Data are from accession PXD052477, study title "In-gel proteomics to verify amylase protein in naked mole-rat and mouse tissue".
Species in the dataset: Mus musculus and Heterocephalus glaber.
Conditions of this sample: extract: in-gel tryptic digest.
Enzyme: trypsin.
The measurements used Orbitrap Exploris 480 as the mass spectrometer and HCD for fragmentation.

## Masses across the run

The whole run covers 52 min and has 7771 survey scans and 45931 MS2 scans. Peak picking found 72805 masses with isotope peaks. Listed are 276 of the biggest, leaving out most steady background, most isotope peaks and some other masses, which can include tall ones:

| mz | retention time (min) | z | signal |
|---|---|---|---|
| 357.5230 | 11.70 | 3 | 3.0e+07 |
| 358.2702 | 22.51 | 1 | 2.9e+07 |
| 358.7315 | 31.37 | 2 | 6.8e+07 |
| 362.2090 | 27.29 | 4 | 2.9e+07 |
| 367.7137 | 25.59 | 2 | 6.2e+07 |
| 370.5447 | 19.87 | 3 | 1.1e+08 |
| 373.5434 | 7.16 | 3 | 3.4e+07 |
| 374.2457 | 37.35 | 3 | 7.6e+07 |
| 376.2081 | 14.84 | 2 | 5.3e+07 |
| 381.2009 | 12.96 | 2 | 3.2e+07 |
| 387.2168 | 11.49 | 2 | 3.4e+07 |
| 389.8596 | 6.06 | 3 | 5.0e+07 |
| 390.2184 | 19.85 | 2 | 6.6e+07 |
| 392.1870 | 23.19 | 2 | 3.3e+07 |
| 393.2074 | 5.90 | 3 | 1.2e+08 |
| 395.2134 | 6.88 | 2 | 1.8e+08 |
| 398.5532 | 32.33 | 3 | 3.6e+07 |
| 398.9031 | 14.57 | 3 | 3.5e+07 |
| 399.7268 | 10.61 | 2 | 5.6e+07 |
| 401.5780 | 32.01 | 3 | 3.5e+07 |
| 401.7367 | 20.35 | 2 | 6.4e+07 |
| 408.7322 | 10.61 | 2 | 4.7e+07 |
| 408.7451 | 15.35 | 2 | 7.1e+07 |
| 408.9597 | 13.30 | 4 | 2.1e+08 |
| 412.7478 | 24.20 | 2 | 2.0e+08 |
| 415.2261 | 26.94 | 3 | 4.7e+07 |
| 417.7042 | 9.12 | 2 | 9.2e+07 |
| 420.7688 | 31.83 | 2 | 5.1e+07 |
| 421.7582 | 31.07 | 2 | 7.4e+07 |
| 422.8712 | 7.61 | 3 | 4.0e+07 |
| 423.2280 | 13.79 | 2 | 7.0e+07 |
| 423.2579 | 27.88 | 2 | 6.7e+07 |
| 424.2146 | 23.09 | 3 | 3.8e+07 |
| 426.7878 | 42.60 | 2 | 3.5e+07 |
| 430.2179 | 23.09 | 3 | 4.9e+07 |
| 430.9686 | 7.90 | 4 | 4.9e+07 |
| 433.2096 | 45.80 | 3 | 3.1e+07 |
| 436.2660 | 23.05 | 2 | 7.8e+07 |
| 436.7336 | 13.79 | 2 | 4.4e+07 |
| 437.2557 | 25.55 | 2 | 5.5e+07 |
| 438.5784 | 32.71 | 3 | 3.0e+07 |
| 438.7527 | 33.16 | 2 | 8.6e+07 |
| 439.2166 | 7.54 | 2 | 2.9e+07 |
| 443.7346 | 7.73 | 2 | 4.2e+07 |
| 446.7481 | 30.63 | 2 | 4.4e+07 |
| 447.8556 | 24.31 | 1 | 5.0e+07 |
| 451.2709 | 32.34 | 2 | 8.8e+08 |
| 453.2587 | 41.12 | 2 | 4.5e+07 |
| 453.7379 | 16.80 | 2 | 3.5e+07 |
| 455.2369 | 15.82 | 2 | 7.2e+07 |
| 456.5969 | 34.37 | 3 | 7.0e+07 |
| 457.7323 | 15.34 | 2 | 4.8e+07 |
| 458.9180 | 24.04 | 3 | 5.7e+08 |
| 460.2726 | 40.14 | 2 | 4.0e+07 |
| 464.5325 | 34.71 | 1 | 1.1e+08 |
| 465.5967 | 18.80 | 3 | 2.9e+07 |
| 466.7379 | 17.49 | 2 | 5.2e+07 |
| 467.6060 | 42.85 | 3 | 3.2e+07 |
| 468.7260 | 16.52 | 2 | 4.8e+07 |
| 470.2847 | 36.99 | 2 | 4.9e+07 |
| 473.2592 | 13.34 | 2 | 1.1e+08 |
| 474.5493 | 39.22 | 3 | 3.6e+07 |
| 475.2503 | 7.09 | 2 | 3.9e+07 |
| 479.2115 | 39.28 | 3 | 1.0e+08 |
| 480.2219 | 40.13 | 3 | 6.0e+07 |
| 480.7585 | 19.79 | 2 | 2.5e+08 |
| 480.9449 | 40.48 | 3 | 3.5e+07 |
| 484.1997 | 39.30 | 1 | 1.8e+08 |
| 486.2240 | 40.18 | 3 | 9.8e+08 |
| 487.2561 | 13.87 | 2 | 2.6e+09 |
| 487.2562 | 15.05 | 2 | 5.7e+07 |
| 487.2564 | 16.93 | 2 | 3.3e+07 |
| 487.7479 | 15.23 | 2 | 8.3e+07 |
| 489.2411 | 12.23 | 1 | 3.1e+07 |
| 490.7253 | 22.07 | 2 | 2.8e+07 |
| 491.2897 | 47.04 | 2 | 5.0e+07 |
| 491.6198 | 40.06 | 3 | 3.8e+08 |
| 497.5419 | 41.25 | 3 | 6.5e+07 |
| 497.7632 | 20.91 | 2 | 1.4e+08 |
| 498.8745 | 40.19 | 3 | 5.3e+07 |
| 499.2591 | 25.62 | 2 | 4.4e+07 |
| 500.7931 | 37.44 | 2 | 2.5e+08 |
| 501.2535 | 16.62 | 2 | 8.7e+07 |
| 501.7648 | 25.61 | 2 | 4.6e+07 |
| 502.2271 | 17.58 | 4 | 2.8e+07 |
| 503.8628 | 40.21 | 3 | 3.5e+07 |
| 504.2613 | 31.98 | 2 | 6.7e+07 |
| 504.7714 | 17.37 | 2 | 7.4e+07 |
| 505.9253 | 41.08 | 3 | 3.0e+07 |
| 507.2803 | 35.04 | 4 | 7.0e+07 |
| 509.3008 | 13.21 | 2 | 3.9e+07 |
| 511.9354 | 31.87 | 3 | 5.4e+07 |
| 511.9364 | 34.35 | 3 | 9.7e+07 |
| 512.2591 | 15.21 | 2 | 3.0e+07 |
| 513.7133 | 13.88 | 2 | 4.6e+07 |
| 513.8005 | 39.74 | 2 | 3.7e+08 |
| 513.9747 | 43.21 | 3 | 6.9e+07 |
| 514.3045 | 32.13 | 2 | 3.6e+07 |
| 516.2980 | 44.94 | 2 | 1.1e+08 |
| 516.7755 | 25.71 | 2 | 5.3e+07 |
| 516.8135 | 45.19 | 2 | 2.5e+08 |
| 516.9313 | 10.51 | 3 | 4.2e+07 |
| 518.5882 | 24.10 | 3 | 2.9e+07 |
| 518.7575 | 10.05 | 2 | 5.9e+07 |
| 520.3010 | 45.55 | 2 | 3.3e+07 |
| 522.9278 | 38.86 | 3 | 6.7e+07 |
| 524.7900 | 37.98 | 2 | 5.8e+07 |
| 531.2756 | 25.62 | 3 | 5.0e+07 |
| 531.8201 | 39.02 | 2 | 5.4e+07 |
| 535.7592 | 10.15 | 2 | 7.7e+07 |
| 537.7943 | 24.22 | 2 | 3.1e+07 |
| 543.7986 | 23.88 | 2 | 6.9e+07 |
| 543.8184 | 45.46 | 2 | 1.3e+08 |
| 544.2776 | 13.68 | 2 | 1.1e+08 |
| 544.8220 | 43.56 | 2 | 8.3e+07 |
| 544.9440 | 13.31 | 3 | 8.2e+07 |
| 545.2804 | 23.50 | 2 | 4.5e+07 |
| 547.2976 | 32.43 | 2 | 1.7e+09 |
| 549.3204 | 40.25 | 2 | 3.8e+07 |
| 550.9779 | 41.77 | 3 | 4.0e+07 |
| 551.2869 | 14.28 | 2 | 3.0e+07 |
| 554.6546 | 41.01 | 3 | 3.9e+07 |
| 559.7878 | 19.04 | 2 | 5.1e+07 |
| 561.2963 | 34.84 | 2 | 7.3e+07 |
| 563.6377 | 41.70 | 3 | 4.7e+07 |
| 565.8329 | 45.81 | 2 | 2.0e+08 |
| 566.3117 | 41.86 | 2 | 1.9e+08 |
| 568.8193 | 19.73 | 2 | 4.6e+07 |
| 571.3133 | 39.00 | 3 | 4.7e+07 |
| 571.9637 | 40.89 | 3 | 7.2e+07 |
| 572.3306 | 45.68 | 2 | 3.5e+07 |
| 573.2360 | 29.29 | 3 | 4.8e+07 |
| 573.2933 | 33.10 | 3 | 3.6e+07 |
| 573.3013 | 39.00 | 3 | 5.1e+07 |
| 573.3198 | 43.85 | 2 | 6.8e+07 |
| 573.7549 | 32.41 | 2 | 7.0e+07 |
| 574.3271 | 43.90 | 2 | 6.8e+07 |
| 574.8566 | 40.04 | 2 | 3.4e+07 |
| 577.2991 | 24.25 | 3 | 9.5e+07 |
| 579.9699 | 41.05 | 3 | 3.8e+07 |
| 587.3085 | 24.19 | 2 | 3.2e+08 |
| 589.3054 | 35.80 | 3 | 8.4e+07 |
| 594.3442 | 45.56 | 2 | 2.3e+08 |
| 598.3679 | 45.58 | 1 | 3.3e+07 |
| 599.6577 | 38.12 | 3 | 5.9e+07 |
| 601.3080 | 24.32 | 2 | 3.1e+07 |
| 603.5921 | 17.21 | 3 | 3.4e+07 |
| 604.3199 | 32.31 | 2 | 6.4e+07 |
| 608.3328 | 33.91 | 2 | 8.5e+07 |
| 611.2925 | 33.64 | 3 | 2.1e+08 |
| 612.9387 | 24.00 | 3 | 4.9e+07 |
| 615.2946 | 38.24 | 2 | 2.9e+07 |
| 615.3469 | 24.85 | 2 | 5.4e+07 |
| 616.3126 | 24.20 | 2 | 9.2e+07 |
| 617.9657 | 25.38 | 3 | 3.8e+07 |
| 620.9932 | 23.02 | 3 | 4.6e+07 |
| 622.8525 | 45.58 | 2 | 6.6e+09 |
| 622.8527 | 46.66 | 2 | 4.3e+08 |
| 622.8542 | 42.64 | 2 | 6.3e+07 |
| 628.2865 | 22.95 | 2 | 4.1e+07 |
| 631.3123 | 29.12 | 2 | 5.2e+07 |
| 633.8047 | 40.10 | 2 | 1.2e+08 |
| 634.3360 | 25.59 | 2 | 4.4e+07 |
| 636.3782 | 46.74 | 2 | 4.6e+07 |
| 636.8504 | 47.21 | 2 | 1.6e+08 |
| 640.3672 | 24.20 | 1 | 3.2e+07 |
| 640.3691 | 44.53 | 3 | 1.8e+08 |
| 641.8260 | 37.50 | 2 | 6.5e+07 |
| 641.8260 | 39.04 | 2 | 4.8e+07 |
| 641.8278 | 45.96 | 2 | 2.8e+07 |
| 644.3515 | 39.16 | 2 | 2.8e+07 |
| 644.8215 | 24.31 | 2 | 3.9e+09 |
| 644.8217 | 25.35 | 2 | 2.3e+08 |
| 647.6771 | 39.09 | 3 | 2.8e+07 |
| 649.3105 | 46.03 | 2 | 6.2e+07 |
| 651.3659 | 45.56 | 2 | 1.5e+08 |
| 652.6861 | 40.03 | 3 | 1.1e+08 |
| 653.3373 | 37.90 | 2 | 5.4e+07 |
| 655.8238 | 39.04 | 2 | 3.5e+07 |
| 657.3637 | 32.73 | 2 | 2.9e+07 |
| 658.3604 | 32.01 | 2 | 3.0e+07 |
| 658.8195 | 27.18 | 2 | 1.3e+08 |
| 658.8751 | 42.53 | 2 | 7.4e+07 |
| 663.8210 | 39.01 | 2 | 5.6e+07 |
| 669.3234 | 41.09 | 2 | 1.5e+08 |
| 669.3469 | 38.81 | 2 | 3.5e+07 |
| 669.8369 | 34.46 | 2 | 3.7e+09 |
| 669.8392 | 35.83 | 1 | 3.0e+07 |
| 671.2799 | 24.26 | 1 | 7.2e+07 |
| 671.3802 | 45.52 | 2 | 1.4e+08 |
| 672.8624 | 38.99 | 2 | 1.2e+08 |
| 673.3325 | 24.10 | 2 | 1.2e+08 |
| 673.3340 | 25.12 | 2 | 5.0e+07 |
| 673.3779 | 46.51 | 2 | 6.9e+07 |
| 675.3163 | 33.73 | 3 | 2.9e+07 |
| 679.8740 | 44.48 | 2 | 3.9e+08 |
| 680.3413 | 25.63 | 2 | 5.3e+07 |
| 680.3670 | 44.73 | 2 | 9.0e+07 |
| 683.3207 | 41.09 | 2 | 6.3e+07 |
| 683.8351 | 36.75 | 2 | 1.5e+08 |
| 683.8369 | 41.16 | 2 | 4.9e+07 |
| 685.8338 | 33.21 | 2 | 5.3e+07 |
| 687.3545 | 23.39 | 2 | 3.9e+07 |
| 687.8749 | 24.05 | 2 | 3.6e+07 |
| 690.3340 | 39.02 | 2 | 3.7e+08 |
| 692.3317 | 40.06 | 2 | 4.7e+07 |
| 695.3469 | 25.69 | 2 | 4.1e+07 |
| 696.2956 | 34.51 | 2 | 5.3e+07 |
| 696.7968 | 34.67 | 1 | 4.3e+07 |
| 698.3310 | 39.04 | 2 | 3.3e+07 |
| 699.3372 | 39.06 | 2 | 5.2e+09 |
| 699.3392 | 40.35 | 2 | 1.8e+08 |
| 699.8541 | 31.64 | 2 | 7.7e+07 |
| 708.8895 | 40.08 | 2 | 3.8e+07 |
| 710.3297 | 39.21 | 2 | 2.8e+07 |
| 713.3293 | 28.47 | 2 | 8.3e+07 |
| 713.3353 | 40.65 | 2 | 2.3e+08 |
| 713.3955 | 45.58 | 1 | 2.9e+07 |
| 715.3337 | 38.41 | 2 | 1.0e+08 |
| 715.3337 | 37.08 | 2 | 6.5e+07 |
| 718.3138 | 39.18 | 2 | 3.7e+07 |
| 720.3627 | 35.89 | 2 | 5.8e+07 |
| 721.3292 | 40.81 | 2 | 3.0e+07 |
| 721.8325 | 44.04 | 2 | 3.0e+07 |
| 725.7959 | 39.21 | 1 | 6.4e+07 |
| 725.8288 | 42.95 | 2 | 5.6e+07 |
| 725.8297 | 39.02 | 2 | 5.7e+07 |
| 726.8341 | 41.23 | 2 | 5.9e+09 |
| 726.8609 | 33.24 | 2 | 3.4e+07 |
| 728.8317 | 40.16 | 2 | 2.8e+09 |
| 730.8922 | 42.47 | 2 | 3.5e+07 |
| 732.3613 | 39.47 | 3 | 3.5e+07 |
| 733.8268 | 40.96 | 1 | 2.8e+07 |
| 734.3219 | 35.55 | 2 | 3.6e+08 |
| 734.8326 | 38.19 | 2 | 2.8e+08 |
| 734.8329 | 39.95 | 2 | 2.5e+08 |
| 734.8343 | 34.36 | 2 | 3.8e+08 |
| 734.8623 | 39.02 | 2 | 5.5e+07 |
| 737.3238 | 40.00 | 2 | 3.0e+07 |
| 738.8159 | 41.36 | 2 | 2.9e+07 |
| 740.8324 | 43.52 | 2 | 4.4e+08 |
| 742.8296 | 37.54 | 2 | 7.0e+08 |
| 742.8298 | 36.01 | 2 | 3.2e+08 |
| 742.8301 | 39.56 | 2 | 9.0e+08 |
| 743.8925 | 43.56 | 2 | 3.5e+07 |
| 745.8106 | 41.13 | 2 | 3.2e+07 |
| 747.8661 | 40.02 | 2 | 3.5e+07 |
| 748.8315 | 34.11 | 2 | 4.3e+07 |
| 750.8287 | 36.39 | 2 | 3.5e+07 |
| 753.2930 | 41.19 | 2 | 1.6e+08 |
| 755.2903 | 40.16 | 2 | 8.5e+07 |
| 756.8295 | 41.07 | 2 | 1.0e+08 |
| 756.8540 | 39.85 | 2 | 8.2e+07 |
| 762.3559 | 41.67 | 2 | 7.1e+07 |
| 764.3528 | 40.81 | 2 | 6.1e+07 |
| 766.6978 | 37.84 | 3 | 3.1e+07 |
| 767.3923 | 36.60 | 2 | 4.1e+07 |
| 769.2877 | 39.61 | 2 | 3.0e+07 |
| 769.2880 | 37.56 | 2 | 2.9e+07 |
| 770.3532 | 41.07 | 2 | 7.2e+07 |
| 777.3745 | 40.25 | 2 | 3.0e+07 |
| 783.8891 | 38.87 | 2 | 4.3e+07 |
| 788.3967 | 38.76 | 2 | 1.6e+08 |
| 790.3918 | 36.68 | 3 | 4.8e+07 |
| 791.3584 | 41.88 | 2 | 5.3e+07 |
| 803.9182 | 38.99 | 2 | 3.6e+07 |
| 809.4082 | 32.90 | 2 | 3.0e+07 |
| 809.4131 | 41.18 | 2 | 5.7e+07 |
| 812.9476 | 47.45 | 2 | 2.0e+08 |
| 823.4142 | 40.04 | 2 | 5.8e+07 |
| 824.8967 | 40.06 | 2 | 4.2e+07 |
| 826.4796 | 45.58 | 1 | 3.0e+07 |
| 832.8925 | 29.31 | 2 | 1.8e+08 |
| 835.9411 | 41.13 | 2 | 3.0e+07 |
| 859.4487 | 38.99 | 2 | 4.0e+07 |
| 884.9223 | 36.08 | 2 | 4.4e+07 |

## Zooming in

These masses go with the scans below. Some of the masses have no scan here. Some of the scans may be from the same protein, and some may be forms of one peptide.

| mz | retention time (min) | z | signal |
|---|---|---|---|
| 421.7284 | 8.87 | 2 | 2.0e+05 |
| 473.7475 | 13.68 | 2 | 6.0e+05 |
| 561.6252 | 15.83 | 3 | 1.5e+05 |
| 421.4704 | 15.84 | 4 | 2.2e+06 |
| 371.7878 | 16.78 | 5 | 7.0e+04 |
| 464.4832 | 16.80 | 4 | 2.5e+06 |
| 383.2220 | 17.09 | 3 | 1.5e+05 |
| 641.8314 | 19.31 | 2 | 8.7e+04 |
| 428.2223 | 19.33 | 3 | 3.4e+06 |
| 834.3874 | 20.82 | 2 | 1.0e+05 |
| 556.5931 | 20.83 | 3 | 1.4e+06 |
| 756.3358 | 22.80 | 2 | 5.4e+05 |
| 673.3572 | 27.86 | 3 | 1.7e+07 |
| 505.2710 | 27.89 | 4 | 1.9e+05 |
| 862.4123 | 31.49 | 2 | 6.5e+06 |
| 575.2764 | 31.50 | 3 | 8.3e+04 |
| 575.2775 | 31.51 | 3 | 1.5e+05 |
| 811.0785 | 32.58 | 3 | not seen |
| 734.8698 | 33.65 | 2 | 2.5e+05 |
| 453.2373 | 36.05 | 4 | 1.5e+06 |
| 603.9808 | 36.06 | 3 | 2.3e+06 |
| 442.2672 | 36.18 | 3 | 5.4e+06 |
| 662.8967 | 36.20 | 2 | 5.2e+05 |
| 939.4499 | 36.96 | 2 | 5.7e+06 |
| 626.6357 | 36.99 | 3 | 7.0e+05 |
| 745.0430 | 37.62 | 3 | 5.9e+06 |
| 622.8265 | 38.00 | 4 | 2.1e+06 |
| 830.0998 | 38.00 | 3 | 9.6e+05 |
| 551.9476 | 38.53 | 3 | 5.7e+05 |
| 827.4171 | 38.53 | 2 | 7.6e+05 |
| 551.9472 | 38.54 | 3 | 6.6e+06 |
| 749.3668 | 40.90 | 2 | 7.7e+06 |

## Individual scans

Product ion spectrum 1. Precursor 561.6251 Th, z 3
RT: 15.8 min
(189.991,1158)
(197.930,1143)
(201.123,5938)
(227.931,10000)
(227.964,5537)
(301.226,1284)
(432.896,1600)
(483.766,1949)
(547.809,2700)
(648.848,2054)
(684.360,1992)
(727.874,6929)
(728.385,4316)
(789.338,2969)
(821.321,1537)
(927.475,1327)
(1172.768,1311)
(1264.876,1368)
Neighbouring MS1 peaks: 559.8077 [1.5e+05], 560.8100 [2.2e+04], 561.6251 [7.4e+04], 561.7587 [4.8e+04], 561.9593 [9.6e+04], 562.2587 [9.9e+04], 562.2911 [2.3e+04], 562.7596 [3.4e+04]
Possible peptides:
  DISASDKHGLAAEGRR (90%)
From: Myosin-binding protein C, cardiac-type (Mybpc3, A0AAX6QX15, Heterocephalus glaber)
Interpreted peaks:
- a_2, 201.123
- y_9++, 483.766
- y_10++, 547.809
- y_12++, 648.848
- y_13++, 684.360
- y_14++, 727.874

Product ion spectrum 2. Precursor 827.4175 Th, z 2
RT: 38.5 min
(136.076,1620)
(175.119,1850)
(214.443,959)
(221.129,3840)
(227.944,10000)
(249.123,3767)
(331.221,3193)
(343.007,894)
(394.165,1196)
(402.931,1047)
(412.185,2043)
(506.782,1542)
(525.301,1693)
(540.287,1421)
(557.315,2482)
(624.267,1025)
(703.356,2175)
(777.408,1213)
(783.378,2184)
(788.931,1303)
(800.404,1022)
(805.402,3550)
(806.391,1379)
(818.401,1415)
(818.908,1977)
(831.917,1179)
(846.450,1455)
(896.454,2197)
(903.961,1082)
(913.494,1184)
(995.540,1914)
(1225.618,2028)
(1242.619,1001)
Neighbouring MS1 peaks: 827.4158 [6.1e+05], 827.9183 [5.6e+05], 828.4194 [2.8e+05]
Possible peptides:
  TFYTEVLNEPERR (99%)
From: Catalase (CAT, A0A0P6IZ76, Heterocephalus glaber)
Interpreted peaks:
- immonium Y, 136.076
- y_1, 175.119
- a_2, 221.129
- b_2, 249.123
- y_2, 331.221
- int. YTE, 394.165
- b_3, 412.185
- y_8++, 506.782
- y_4-NH3, 540.287
- y_4, 557.315
- b_5-H2O, 624.267
- y_11++, 703.356
- y_6-NH3, 783.378
- y_6, 800.404
- p-H2O++, 818.401
- p-NH3++, 818.908
- y_7-NH3, 896.454
- y_7, 913.494
- y_8-NH3, 995.540
- y_10-NH3, 1225.618

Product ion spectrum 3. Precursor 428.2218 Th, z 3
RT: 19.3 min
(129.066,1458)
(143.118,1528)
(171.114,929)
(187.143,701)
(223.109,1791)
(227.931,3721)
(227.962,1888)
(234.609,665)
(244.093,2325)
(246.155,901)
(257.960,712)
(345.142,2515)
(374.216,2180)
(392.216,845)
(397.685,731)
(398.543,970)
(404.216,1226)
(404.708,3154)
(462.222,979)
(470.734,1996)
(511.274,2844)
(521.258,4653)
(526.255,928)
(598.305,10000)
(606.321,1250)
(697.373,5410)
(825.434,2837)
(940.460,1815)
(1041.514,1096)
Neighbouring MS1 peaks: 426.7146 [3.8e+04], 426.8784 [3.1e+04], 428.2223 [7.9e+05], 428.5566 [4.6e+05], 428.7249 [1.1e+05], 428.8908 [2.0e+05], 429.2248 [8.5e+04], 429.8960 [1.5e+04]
Possible peptides:
  AGLTDQVSHQAR (99%)
From: Atlastin-2 isoform 2 (ATL2, A0A0N8EUR6, Heterocephalus glaber)
Interpreted peaks:
- b_2, 129.066
- int. GL-CO, 143.118
- int. GL, 171.114
- int. DQ, 244.093
- y_2, 246.155
- int. TDQ, 345.142
- y_3, 374.216
- y_7-H2O++, 404.216
- y_7-NH3++, 404.708
- y_8-NH3++, 462.222
- y_8++, 470.734
- y_4, 511.274
- y_9++, 521.258
- y_5, 598.305
- y_6, 697.373
- y_7, 825.434
- y_8, 940.460
- y_9, 1041.514

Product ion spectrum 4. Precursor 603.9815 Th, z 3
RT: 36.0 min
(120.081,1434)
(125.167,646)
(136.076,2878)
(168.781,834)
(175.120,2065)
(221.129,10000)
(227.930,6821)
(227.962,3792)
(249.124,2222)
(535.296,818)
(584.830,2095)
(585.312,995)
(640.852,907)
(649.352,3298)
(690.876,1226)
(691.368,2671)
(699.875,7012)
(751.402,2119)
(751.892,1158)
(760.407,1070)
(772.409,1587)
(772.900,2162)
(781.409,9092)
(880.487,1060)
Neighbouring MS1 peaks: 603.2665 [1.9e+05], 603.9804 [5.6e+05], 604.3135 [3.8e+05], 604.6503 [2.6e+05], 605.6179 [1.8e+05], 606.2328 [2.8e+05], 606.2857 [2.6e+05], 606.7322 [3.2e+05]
Against scan 2, this peptide measures about 156.10 Da heavier. Recurring here: scan 2's b_2 and y_1. Moved by the same mass, divided by the ion's charge: scan 2's y_8++ to 584.830 (y_9++ here), y_11++ to 781.409 (y_12++ here).
Possible peptides:
  TFYTEVLNEPERRR (90%)
From: Catalase (CAT, A0A0P6IZ76, Heterocephalus glaber)
Interpreted peaks:
- immonium F, 120.081
- immonium Y, 136.076
- y_1, 175.120
- a_2, 221.129
- b_2, 249.124
- y_8++, 535.296
- y_9++, 584.830
- y_10++, 649.352
- y_11-H2O++, 690.876
- y_11-NH3++, 691.368
- y_11++, 699.875
- y_12-H2O++, 772.409
- y_12-NH3++, 772.900
- y_12++, 781.409

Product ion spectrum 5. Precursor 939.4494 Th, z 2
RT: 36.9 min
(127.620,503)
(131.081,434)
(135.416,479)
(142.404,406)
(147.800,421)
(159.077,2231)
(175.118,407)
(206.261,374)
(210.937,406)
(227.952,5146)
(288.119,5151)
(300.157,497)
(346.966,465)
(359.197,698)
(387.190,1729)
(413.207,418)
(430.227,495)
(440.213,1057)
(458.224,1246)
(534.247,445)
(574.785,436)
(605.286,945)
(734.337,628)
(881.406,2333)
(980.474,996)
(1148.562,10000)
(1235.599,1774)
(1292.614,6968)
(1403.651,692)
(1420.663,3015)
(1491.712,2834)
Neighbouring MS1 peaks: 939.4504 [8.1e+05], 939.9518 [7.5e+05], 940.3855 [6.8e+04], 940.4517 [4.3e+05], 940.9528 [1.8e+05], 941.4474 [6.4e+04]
Possible peptides:
  SAEVAQGSPAVFEAETER (99%)
From: Myosin-binding protein C, cardiac-type (Mybpc3, A0AAX6QX15, Heterocephalus glaber)
Interpreted peaks:
- a_2, 131.081
- b_2, 159.077
- y_1, 175.118
- b_3, 288.119
- int. AEV, 300.157
- b_4, 387.190
- b_5-H2O, 440.213
- b_5, 458.224
- y_4, 534.247
- y_10++, 574.785
- y_5, 605.286
- y_6, 734.337
- y_7, 881.406
- y_8, 980.474
- y_10, 1148.562
- y_11, 1235.599
- y_12, 1292.614
- y_13-NH3, 1403.651
- y_13, 1420.663
- y_14, 1491.712

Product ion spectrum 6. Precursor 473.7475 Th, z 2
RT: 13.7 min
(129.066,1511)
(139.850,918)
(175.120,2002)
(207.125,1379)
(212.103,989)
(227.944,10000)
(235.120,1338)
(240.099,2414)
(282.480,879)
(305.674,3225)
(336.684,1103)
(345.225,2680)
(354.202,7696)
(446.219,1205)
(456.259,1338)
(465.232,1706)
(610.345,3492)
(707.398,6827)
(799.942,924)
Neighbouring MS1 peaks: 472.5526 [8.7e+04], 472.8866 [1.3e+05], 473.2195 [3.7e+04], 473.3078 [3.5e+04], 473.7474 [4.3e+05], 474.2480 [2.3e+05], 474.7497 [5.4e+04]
Possible peptides:
  [-17.0265]-QQPHQGLR (80%)
  none of these (20%)
From: Atlastin-2 isoform 2 (ATL2, A0A0N8EUR6, Heterocephalus glaber), if the peptide is right
Interpreted peaks:
- y_1, 175.120
- int. PH-CO, 207.125
- a_2, 212.103
- int. PH, 235.120
- b_2, 240.099
- y_5++, 305.674
- y_3, 345.225
- y_6++, 354.202
- y_4-NH3, 456.259
- p-NH3++, 465.232
- y_5, 610.345
- y_6, 707.398

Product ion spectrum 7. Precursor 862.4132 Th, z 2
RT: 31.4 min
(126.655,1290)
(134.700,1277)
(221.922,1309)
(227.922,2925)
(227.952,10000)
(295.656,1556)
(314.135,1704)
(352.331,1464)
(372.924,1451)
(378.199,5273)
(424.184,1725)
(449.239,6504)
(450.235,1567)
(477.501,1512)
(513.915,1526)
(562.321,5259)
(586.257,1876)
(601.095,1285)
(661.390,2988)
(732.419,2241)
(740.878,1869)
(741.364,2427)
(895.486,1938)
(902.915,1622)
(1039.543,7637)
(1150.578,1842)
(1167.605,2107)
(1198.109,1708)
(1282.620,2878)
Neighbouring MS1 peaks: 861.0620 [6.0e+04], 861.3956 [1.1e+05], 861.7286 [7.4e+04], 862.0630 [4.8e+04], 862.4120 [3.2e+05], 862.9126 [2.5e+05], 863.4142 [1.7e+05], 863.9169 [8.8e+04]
Possible peptides:
  DAGPTDQGSYAVIAGSSK (99%)
From: Myosin-binding protein C, cardiac-type (Mybpc3, A0AAX6QX15, Heterocephalus glaber)
Interpreted peaks:
- int. PTD, 314.135
- y_4, 378.199
- b_5-H2O, 424.184
- y_5, 449.239
- y_6, 562.321
- y_7, 661.390
- y_8, 732.419
- y_15++, 740.878
- y_9, 895.486
- y_11, 1039.543
- y_12-NH3, 1150.578
- y_12, 1167.605
- y_13, 1282.620

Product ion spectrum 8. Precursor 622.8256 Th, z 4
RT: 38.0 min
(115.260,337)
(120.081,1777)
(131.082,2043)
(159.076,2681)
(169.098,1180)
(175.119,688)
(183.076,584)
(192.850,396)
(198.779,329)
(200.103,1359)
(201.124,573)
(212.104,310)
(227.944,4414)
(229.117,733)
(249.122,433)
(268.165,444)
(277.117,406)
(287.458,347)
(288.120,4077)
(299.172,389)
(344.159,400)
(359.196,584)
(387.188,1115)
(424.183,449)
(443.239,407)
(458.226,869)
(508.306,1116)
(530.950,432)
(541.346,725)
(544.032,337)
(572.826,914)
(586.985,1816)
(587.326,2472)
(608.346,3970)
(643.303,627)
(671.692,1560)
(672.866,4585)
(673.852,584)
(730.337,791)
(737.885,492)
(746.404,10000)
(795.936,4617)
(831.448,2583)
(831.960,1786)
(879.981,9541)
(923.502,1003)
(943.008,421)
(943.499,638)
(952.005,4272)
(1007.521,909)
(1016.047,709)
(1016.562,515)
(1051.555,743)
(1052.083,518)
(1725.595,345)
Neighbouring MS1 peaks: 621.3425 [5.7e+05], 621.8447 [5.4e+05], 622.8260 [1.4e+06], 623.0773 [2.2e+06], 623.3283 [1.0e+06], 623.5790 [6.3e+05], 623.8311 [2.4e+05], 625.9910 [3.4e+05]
Relative to scan 5, this peptide measures about 610.39 Da heavier. Recurring here: scan 5's b_2, b_3, b_4, b_5 and y_1. Shifted by that mass, divided by the ion's charge: that scan's y_10++ to 879.981 (y_16++ here).
Possible peptides:
  SAEVAQGSPAVFEAETERAGVKVR (99%)
From: Myosin-binding protein C, cardiac-type (Mybpc3, A0AAX6QX15, Heterocephalus glaber)
Interpreted peaks:
- immonium F, 120.081
- a_2, 131.082
- b_2, 159.076
- int. PA, 169.098
- y_1, 175.119
- int. AQ, 200.103
- int. EV-CO, 201.124
- int. EV, 229.117
- int. FE-CO, 249.122
- int. PAV, 268.165
- int. FE, 277.117
- b_3, 288.120
- int. VAQ, 299.172
- int. AQGS, 344.159
- a_4, 359.196
- b_4, 387.188
- b_5, 458.226
- y_9++, 508.306
- y_5-NH3, 541.346
- y_10++, 572.826
- y_16+++, 586.985
- y_11++, 608.346
- b_7, 643.303
- y_12++, 672.866
- b_8, 730.337
- y_13-NH3++, 737.885
- y_13++, 746.404
- y_14++, 795.936
- y_15++, 831.448
- y_16++, 879.981
- y_17++, 923.502
- y_18-H2O++, 943.008
- y_18-NH3++, 943.499
- y_18++, 952.005
- y_19-NH3++, 1007.521
- y_19++, 1016.047
- y_20++, 1051.555

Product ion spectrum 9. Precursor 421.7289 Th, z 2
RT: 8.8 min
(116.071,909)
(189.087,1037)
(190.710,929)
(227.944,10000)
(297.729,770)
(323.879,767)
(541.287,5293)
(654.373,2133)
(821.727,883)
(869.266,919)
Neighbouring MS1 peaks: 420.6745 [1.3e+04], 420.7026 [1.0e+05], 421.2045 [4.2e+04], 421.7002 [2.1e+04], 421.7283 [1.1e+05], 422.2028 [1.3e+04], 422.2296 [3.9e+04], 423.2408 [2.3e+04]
Possible peptides:
  STLGATHR (75%)
  none of these (25%)
From: Glucosylceramidase (GBA, A0A0P6JH06, Heterocephalus glaber), if the peptide is right
Interpreted peaks:
- b_2, 189.087
- y_5, 541.287
- y_6, 654.373

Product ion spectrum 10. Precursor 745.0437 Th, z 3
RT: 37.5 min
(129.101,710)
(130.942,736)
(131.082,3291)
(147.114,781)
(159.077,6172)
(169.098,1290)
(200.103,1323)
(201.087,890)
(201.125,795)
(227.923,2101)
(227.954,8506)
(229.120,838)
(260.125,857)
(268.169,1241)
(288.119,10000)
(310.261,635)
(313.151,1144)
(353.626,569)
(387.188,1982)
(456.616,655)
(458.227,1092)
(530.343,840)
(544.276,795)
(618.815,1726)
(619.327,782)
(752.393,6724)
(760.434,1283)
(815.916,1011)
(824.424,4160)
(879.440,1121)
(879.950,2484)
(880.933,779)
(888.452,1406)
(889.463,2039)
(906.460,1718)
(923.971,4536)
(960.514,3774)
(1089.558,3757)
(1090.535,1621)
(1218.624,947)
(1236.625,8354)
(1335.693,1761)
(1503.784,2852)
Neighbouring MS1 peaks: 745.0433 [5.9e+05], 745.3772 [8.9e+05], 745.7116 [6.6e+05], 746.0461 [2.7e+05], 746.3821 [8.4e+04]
Compared with scan 8, this peptide measures about 255.16 Da lighter. Shared peaks include scan 8's b_2, b_3, b_4 and b_5. Shifted by that mass, divided by the ion's charge: that scan's y_13++ to 618.815 (y_11++ here), y_16++ to 752.393 (y_14++ here), y_18++ to 824.424 (y_16++ here), y_19++ to 888.452 (y_17++ here), y_20++ to 923.971 (y_18++ here).
Possible peptides:
  SAEVAQGSPAVFEAETERAGVK (99%)
From: Myosin-binding protein C, cardiac-type (Mybpc3, A0AAX6QX15, Heterocephalus glaber)
Interpreted peaks:
- y_1-H2O, 129.101
- a_2, 131.082
- y_1, 147.114
- b_2, 159.077
- int. PA, 169.098
- int. AQ, 200.103
- int. AE, 201.087
- int. EV-CO, 201.125
- int. EV, 229.120
- a_3, 260.125
- int. PAV, 268.169
- b_3, 288.119
- int. GSPA, 313.151
- b_4, 387.188
- b_5, 458.227
- y_5, 530.343
- int. PAVFE, 544.276
- y_11++, 618.815
- y_14++, 752.393
- y_7, 760.434
- y_16-NH3++, 815.916
- y_16++, 824.424
- y_17-H2O++, 879.440
- y_17++, 888.452
- y_18++, 923.971
- y_9, 960.514
- y_10, 1089.558
- y_11-H2O, 1218.624
- y_11, 1236.625
- y_12, 1335.693
- y_14, 1503.784

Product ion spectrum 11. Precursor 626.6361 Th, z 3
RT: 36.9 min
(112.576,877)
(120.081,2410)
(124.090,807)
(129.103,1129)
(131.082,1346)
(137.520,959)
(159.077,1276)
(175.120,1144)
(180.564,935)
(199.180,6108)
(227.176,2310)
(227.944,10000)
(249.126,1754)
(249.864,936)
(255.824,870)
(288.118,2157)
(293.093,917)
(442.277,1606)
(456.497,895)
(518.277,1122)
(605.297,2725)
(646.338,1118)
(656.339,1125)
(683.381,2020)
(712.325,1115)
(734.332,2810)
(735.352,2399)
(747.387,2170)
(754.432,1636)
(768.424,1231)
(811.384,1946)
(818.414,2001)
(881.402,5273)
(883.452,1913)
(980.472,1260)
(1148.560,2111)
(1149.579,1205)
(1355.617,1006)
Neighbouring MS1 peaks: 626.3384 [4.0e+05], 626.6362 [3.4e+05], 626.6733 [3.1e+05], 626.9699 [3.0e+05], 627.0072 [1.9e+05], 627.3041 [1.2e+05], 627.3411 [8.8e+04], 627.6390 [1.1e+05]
Same neutral mass as scan 5, in a different charge state and at about the same time. The peaks in common include that scan's b_2, b_3, y_1, y_6, y_7, y_8 and y_10.
Possible peptides:
  SAEVAQGSPAVFEAETER (90%)
From: Myosin-binding protein C, cardiac-type (Mybpc3, A0AAX6QX15, Heterocephalus glaber)
Interpreted peaks:
- immonium F, 120.081
- a_2, 131.082
- b_2, 159.077
- y_1, 175.120
- b_3, 288.118
- b_8-H2O, 712.325
- y_6, 734.332
- y_7, 881.402
- y_8, 980.472
- y_10, 1148.560

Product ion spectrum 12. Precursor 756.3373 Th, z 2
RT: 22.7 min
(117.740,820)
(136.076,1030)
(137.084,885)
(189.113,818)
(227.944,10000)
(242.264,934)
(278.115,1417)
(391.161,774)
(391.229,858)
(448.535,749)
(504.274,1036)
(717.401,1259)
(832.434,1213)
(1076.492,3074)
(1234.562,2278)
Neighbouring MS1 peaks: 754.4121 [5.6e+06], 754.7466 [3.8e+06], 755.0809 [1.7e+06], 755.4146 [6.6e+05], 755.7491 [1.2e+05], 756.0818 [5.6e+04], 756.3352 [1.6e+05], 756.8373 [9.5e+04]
Possible peptides:
  YNSADEDNVTQ[+0.9840]VR (65%)
  YNSADEDN[+0.9840]VTQVR (20%)
  none of these (15%)
These differ only in where the modification sits.
From: Catalase (CAT, A0A0P6IZ76, Heterocephalus glaber)
Interpreted peaks (first sequence):
- immonium Y, 136.076
- b_2, 278.115
- y_4, 504.274
- y_6, 717.401
- y_7, 832.434
- y_9, 1076.492
- y_11, 1234.562

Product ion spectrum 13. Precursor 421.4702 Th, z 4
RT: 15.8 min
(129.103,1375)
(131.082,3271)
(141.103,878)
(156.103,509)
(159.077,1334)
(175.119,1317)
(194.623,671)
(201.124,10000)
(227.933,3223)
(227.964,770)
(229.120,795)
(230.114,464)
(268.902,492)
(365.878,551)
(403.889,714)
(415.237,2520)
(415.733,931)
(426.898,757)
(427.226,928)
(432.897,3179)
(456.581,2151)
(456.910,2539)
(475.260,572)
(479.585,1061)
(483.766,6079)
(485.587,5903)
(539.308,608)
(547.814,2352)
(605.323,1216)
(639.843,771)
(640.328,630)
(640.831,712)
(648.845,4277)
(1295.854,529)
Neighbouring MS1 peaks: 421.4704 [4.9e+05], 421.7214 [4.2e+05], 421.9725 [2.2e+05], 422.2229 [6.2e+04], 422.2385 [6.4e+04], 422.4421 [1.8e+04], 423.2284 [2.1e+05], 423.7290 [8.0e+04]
Same neutral mass as scan 1, at another charge and at about the same time. Recurring here: scan 1's y_9++, y_10++ and y_12++.
Possible peptides:
  DISASDKHGLAAEGRR (99%)
From: Myosin-binding protein C, cardiac-type (Mybpc3, A0AAX6QX15, Heterocephalus glaber)
Interpreted peaks:
- int. SA-CO, 131.082
- int. SA, 159.077
- y_1, 175.119
- y_3++, 194.623
- a_2, 201.124
- b_2, 229.120
- y_11+++, 403.889
- y_8++, 415.237
- y_12+++, 432.897
- y_13+++, 456.581
- y_13+++ M+1, 456.910
- y_9-NH3++, 475.260
- y_9++, 483.766
- y_14+++, 485.587
- y_10-NH3++, 539.308
- y_10++, 547.814
- y_11++, 605.323
- y_12-H2O++, 639.843
- y_12-NH3++, 640.328
- y_12-NH3++ M+1, 640.831
- y_12++, 648.845

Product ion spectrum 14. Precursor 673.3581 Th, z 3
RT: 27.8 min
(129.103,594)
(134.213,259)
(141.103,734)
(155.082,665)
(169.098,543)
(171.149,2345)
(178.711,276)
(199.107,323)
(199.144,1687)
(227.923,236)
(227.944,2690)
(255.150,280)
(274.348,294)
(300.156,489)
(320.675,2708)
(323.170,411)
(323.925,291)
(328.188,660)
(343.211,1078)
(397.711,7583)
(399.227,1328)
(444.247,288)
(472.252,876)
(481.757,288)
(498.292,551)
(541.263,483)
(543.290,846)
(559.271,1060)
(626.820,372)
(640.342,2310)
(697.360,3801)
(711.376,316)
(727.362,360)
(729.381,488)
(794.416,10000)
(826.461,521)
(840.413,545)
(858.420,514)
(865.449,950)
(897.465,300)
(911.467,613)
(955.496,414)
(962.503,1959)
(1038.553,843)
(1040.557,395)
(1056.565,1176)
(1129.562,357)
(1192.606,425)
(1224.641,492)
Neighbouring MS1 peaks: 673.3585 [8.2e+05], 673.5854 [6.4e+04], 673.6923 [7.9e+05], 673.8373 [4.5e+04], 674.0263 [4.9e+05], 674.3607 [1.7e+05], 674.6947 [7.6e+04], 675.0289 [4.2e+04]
Possible peptides:
  VVEAVKAEETPAPGPAEAPR (99%)
From: Myosin-binding protein C, cardiac-type (Mybpc3, A0AAX6QX15, Heterocephalus glaber)
Interpreted peaks:
- int. PA-CO, 141.103
- int. PG, 155.082
- int. PA, 169.098
- a_2, 171.149
- int. TP, 199.107
- b_2, 199.144
- y_2-NH3, 255.150
- int. VEA, 300.156
- y_6++, 320.675
- int. PAPG, 323.170
- b_3, 328.188
- y_3, 343.211
- y_8++, 397.711
- b_4, 399.227
- y_4, 472.252
- y_10++, 481.757
- b_5, 498.292
- y_5, 543.290
- y_6, 640.342
- y_7, 697.360
- b_15-H2O++, 729.381
- y_8, 794.416
- b_8, 826.461
- y_9, 865.449
- b_9, 955.496
- y_10, 962.503
- b_10-H2O, 1038.553
- b_10, 1056.565
- y_12, 1192.606
- b_12, 1224.641

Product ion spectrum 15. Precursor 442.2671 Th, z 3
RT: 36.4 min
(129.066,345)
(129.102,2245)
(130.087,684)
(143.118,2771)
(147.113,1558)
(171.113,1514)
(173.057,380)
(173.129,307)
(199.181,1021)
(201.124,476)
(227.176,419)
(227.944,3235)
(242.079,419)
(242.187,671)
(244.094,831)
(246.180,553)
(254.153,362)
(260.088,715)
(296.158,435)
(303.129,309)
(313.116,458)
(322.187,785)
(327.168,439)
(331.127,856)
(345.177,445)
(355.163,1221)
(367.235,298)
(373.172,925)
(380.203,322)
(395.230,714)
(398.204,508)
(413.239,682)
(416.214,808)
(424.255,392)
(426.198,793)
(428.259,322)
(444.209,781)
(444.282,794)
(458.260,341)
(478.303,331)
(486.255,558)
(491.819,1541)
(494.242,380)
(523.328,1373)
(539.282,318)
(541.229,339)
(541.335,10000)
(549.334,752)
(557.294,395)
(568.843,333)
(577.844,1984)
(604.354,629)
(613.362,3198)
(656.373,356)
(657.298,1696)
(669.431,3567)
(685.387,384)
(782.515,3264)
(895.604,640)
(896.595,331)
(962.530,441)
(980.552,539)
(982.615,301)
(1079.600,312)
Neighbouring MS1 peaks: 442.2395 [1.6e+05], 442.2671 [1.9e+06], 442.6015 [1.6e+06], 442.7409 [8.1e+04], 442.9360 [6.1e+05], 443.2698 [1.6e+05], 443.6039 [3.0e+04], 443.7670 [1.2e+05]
Possible peptides:
  VAGDSLLKPPTVK (99%)
From: Myosin-binding protein C, cardiac-type (Mybpc3, A0AAX6QX15, Heterocephalus glaber)
Interpreted peaks:
- int. AG, 129.066
- y_1-H2O, 129.102
- y_1-NH3, 130.087
- a_2, 143.118
- y_1, 147.113
- b_2, 171.113
- int. GD, 173.057
- int. SL-CO, 173.129
- int. LL-CO, 199.181
- int. SL, 201.124
- int. LL, 227.176
- int. GDS-H2O, 242.079
- int. LK, 242.187
- int. AGD, 244.094
- y_2, 246.180
- int. GDS, 260.088
- int. PPT, 296.158
- int. AGDS, 331.127
- int. GDSL, 373.172
- int. PPTV, 395.230
- int. KPPT, 424.255
- y_4, 444.282
- y_9++, 491.819
- y_5-H2O, 523.328
- y_5, 541.335
- y_10++, 549.334
- y_11-H2O++, 568.843
- y_11++, 577.844
- y_12-H2O++, 604.354
- y_12++, 613.362
- y_6, 669.431
- y_7, 782.515
- y_8, 895.604

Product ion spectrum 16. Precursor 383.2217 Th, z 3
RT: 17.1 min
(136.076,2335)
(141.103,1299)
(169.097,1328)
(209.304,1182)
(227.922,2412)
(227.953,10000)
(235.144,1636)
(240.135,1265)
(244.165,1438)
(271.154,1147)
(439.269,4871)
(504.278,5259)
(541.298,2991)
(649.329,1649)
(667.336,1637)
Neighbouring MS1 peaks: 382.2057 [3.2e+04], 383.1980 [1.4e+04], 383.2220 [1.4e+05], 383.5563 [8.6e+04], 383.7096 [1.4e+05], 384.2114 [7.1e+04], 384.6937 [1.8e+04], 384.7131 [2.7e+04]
Possible peptides:
  KAPAAPAPEAPK (85%)
  none of these (15%)
From: a variant or close relative of Myosin-binding protein C, cardiac-type (Mybpc3, A0AAX6QX15, Heterocephalus glaber)
Interpreted peaks:
- int. APA, 240.135
- y_2, 244.165
- y_5++, 271.154
- b_5, 439.269
- y_5, 541.298

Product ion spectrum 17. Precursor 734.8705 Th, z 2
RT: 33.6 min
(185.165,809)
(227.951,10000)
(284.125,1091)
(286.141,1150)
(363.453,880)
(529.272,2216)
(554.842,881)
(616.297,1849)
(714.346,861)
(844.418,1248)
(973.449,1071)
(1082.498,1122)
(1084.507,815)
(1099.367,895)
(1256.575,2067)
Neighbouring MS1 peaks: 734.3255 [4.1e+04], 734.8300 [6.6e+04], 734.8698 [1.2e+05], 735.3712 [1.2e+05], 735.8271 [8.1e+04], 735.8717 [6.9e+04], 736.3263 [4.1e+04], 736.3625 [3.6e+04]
Possible peptides:
  LVGPEEDLSPGEAR (90%)
From: procollagen-lysine 5-dioxygenase (GW7_12456, G5AXC0, Heterocephalus glaber)
Interpreted peaks:
- a_2, 185.165
- int. GPE, 284.125
- y_5, 529.272
- y_6, 616.297
- y_8, 844.418
- y_9, 973.449
- y_10-H2O, 1084.507
- y_12, 1256.575

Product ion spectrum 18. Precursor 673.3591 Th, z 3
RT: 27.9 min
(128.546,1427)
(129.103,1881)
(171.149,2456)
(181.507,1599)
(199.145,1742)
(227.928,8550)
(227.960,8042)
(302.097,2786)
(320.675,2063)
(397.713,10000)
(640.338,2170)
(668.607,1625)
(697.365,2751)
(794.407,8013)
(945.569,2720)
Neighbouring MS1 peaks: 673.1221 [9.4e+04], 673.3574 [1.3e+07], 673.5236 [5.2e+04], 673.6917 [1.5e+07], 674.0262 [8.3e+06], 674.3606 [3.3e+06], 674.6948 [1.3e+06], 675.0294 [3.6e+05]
Same precursor as scan 14 and at about the same time. Shared peaks include scan 14's b_2, y_6, y_6++, y_7 and y_8++.
Possible peptides:
  VVEAVKAEETPAPGPAEAPR (60%)
  none of these (40%)
From: Myosin-binding protein C, cardiac-type (Mybpc3, A0AAX6QX15, Heterocephalus glaber), if the peptide is right
Interpreted peaks:
- a_2, 171.149
- b_2, 199.145
- y_6++, 320.675
- y_8++, 397.713
- y_6, 640.338
- y_7, 697.365

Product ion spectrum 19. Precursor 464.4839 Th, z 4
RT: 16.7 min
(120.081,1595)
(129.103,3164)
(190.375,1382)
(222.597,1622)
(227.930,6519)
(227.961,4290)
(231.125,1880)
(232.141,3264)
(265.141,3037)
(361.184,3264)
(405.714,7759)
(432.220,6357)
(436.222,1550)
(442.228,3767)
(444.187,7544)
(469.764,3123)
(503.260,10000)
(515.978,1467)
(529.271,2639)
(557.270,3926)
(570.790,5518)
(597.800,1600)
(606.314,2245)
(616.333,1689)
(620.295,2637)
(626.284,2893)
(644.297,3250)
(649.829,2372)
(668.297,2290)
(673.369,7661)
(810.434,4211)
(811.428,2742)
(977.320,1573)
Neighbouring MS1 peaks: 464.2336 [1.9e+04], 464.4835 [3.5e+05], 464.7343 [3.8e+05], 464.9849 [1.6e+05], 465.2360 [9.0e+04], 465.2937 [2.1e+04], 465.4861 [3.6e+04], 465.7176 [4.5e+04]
Possible peptides:
  DGRDISASDKHGLAAEGR (99%)
From: Myosin-binding protein C, cardiac-type (Mybpc3, A0AAX6QX15, Heterocephalus glaber)
Interpreted peaks:
- b_4++, 222.597
- y_2, 232.141
- y_3, 361.184
- y_8++, 405.714
- y_4, 432.220
- b_4, 444.187
- y_9++, 469.764
- y_5, 503.260
- b_5, 557.270
- y_11++, 570.790
- y_12-NH3++, 597.800
- y_12++, 606.314
- y_6, 616.333
- b_12++, 620.295
- b_6-H2O, 626.284
- b_6, 644.297
- y_13++, 649.829
- y_7, 673.369
- y_8, 810.434

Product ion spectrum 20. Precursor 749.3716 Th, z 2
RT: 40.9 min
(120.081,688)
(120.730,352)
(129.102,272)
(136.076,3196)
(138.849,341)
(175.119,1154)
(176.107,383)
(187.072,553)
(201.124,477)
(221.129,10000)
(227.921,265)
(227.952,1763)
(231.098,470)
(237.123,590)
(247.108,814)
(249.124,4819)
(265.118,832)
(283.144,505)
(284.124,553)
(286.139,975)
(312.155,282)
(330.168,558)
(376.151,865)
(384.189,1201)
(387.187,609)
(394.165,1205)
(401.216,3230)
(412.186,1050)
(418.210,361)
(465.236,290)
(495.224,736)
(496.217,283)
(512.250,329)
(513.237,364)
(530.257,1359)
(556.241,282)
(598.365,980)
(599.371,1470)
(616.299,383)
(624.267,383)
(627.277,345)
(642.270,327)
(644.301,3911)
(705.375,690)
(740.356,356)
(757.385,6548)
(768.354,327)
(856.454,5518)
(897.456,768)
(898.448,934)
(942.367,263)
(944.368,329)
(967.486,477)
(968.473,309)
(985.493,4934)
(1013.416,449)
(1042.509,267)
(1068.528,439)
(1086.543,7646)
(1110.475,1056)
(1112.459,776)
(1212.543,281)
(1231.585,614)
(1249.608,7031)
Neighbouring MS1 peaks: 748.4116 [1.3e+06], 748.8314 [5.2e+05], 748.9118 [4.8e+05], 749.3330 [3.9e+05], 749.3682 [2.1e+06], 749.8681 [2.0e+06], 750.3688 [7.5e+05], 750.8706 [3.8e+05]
Against scan 2, the neutral mass is about 156.09 Da lighter. Recurring here: scan 2's b_2, b_3 and y_1. Moved by the same mass: that scan's y_4 to 401.216 (y_3 here), y_6 to 644.301 (y_5 here), y_7 to 757.385 (y_6 here).
Possible peptides:
  TFYTEVLNEPER (90%)
From: Catalase (CAT, A0A0P6IZ76, Heterocephalus glaber)
Interpreted peaks:
- immonium F, 120.081
- immonium Y, 136.076
- y_1, 175.119
- a_2, 221.129
- int. TE, 231.098
- int. YT-CO, 237.123
- int. YT-H2O, 247.108
- b_2, 249.124
- int. YT, 265.118
- int. TEV-H2O, 312.155
- int. TEV, 330.168
- a_3, 384.189
- y_3, 401.216
- b_3, 412.186
- b_4-H2O, 495.224
- y_4-H2O, 512.250
- b_4, 513.237
- y_4, 530.257
- y_10-H2O++, 616.299
- b_5-H2O, 624.267
- y_5-NH3, 627.277
- y_5, 644.301
- p-H2O++, 740.356
- y_6, 757.385
- y_7, 856.454
- y_8-H2O, 967.486
- b_8, 968.473
- y_8, 985.493
- y_9-H2O, 1068.528
- y_9, 1086.543
- y_10, 1249.608

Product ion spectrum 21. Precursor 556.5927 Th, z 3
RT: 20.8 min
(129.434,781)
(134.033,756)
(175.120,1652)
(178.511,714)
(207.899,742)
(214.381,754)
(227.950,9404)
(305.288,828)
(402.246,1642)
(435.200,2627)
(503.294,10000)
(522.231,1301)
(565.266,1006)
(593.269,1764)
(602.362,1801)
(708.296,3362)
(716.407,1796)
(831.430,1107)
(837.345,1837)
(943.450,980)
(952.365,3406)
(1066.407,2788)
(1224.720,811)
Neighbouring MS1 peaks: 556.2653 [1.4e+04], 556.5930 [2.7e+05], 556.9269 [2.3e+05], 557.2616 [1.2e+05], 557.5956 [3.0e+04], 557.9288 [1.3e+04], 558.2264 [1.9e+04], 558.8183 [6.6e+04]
Possible peptides:
  RYN[+0.9840]SADEDNVTQVR (98%)
From: Catalase (CAT, A0A0P6IZ76, Heterocephalus glaber)
Interpreted peaks:
- y_1, 175.120
- y_3, 402.246
- b_3, 435.200
- y_4, 503.294
- b_4, 522.231
- y_10-NH3++, 565.266
- b_5, 593.269
- y_5, 602.362
- b_6, 708.296
- y_6, 716.407
- y_7, 831.430
- b_7, 837.345
- y_8-NH3, 943.450
- b_8, 952.365
- b_9, 1066.407

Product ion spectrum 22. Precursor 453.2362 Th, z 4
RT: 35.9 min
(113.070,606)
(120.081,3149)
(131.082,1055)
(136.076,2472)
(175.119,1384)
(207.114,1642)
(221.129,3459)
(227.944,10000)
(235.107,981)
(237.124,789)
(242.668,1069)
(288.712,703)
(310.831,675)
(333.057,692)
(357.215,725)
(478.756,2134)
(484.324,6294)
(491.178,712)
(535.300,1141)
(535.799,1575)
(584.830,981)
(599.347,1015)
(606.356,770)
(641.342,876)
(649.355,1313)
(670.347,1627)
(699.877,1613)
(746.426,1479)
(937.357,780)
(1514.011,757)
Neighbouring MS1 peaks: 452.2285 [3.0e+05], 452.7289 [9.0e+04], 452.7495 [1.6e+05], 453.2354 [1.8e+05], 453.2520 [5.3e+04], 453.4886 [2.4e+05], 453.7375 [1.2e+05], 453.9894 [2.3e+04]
Same neutral mass as scan 4, in a different charge state and at about the same time. Recurring here: that scan's y_1, y_8++, y_9++, y_10++ and y_11++.
Possible peptides:
  TFYTEVLNEPERRR (99%)
From: Catalase (CAT, A0A0P6IZ76, Heterocephalus glaber)
Interpreted peaks:
- immonium F, 120.081
- immonium Y, 136.076
- y_1, 175.119
- a_2, 221.129
- y_5++, 357.215
- y_7++, 478.756
- y_8++, 535.300
- y_9++, 584.830
- y_10++, 649.355
- y_11++, 699.877

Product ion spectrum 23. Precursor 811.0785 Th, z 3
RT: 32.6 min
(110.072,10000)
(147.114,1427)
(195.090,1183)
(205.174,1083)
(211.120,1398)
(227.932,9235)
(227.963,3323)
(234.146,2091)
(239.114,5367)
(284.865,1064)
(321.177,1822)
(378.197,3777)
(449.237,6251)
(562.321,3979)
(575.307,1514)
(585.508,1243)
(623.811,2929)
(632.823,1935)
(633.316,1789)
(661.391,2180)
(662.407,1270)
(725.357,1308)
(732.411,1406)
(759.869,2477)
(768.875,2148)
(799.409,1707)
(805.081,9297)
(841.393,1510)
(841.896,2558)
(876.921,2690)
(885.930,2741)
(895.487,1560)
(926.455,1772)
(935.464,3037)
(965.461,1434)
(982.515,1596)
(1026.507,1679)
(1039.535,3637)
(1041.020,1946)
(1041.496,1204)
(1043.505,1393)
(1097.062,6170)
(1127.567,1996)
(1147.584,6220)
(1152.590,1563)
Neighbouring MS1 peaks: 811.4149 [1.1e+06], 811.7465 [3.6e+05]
Relative to scan 7, the neutral mass is about 707.40 Da heavier. Recurring here: that scan's y_4, y_5, y_6, y_7, y_9 and y_11.
Possible peptides:
  HTLTVRDAGPTDQGSYAVIAGSSK (99%)
From: Myosin-binding protein C, cardiac-type (Mybpc3, A0AAX6QX15, Heterocephalus glaber)
Interpreted peaks:
- immonium H, 110.072
- y_1, 147.114
- a_2, 211.120
- y_2, 234.146
- b_2, 239.114
- y_3, 321.177
- y_4, 378.197
- y_5, 449.237
- y_6, 562.321
- b_11++, 575.307
- b_12-H2O++, 623.811
- b_12++, 632.823
- y_13-NH3++, 633.316
- y_7, 661.391
- b_14++, 725.357
- b_15-H2O++, 759.869
- b_15++, 768.875
- p-H2O+++, 805.081
- b_16-H2O++, 841.393
- b_16-NH3++, 841.896
- b_17-H2O++, 876.921
- b_17++, 885.930
- y_9, 895.487
- b_18-H2O++, 926.455
- b_18++, 935.464
- y_10, 982.515
- y_11, 1039.535
- y_22++, 1097.062
- y_23++, 1147.584

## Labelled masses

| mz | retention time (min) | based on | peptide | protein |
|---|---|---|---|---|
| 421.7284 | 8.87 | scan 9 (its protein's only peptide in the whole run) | STLGATHR (uncertain) | GBA, if the peptide is right (rests on one peptide) |
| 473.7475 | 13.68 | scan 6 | [-17.0265]-QQPHQGLR (uncertain) | ATL2, if the peptide is right |
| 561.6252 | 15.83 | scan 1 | DISASDKHGLAAEGRR | Mybpc3 |
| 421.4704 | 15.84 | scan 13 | DISASDKHGLAAEGRR | Mybpc3 |
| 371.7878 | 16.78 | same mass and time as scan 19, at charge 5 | DGRDISASDKHGLAAEGR | Mybpc3 |
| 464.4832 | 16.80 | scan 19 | DGRDISASDKHGLAAEGR | Mybpc3 |
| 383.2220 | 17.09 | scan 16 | KAPAAPAPEAPK | a variant or close relative of Mybpc3 |
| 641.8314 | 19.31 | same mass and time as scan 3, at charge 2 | AGLTDQVSHQAR | ATL2 |
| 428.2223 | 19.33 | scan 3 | AGLTDQVSHQAR | ATL2 |
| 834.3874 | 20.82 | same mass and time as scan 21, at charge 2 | RYN[+0.9840]SADEDNVTQVR | CAT |
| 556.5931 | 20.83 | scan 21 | RYN[+0.9840]SADEDNVTQVR | CAT |
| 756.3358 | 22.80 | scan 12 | YNSADEDNVTQ[+0.9840]VR (site uncertain) | CAT |
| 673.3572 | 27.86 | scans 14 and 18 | VVEAVKAEETPAPGPAEAPR | Mybpc3 |
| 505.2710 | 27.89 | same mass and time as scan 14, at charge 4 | VVEAVKAEETPAPGPAEAPR | Mybpc3 |
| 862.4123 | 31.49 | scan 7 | DAGPTDQGSYAVIAGSSK | Mybpc3 |
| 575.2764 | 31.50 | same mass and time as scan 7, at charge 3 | DAGPTDQGSYAVIAGSSK | Mybpc3 |
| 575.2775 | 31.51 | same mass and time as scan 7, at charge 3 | DAGPTDQGSYAVIAGSSK | Mybpc3 |
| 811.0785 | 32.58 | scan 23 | HTLTVRDAGPTDQGSYAVIAGSSK | Mybpc3 |
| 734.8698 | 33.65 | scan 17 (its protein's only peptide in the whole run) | LVGPEEDLSPGEAR | procollagen-lysine 5-dioxygenase (G5AXC0) (rests on one peptide) |
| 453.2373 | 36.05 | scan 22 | TFYTEVLNEPERRR | CAT |
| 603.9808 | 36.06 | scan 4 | TFYTEVLNEPERRR | CAT |
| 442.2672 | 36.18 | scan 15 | VAGDSLLKPPTVK | Mybpc3 |
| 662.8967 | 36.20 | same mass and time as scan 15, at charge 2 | VAGDSLLKPPTVK | Mybpc3 |
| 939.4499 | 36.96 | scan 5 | SAEVAQGSPAVFEAETER | Mybpc3 |
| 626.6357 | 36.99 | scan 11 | SAEVAQGSPAVFEAETER | Mybpc3 |
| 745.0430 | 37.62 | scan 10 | SAEVAQGSPAVFEAETERAGVK | Mybpc3 |
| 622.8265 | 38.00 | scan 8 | SAEVAQGSPAVFEAETERAGVKVR | Mybpc3 |
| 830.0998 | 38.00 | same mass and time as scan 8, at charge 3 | SAEVAQGSPAVFEAETERAGVKVR | Mybpc3 |
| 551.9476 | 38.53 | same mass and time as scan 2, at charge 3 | TFYTEVLNEPERR | CAT |
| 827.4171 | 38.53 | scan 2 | TFYTEVLNEPERR | CAT |
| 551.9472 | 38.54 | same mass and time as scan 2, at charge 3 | TFYTEVLNEPERR | CAT |
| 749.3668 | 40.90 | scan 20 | TFYTEVLNEPER | CAT |

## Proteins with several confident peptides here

- Scans 1, 5, 7, 8, 10, 11, 13, 14, 15, 16, 19 and 23: 10 peptides of Myosin-binding protein C, cardiac-type (Mybpc3, A0AAX6QX15, Heterocephalus glaber) or of its close relatives. Scan 18 may belong here too.
- Scans 2, 4, 12, 20, 21 and 22: 5 peptides of Catalase (CAT, A0A0P6IZ76, Heterocephalus glaber). These scans cover residues 431-458 of its 527 residues.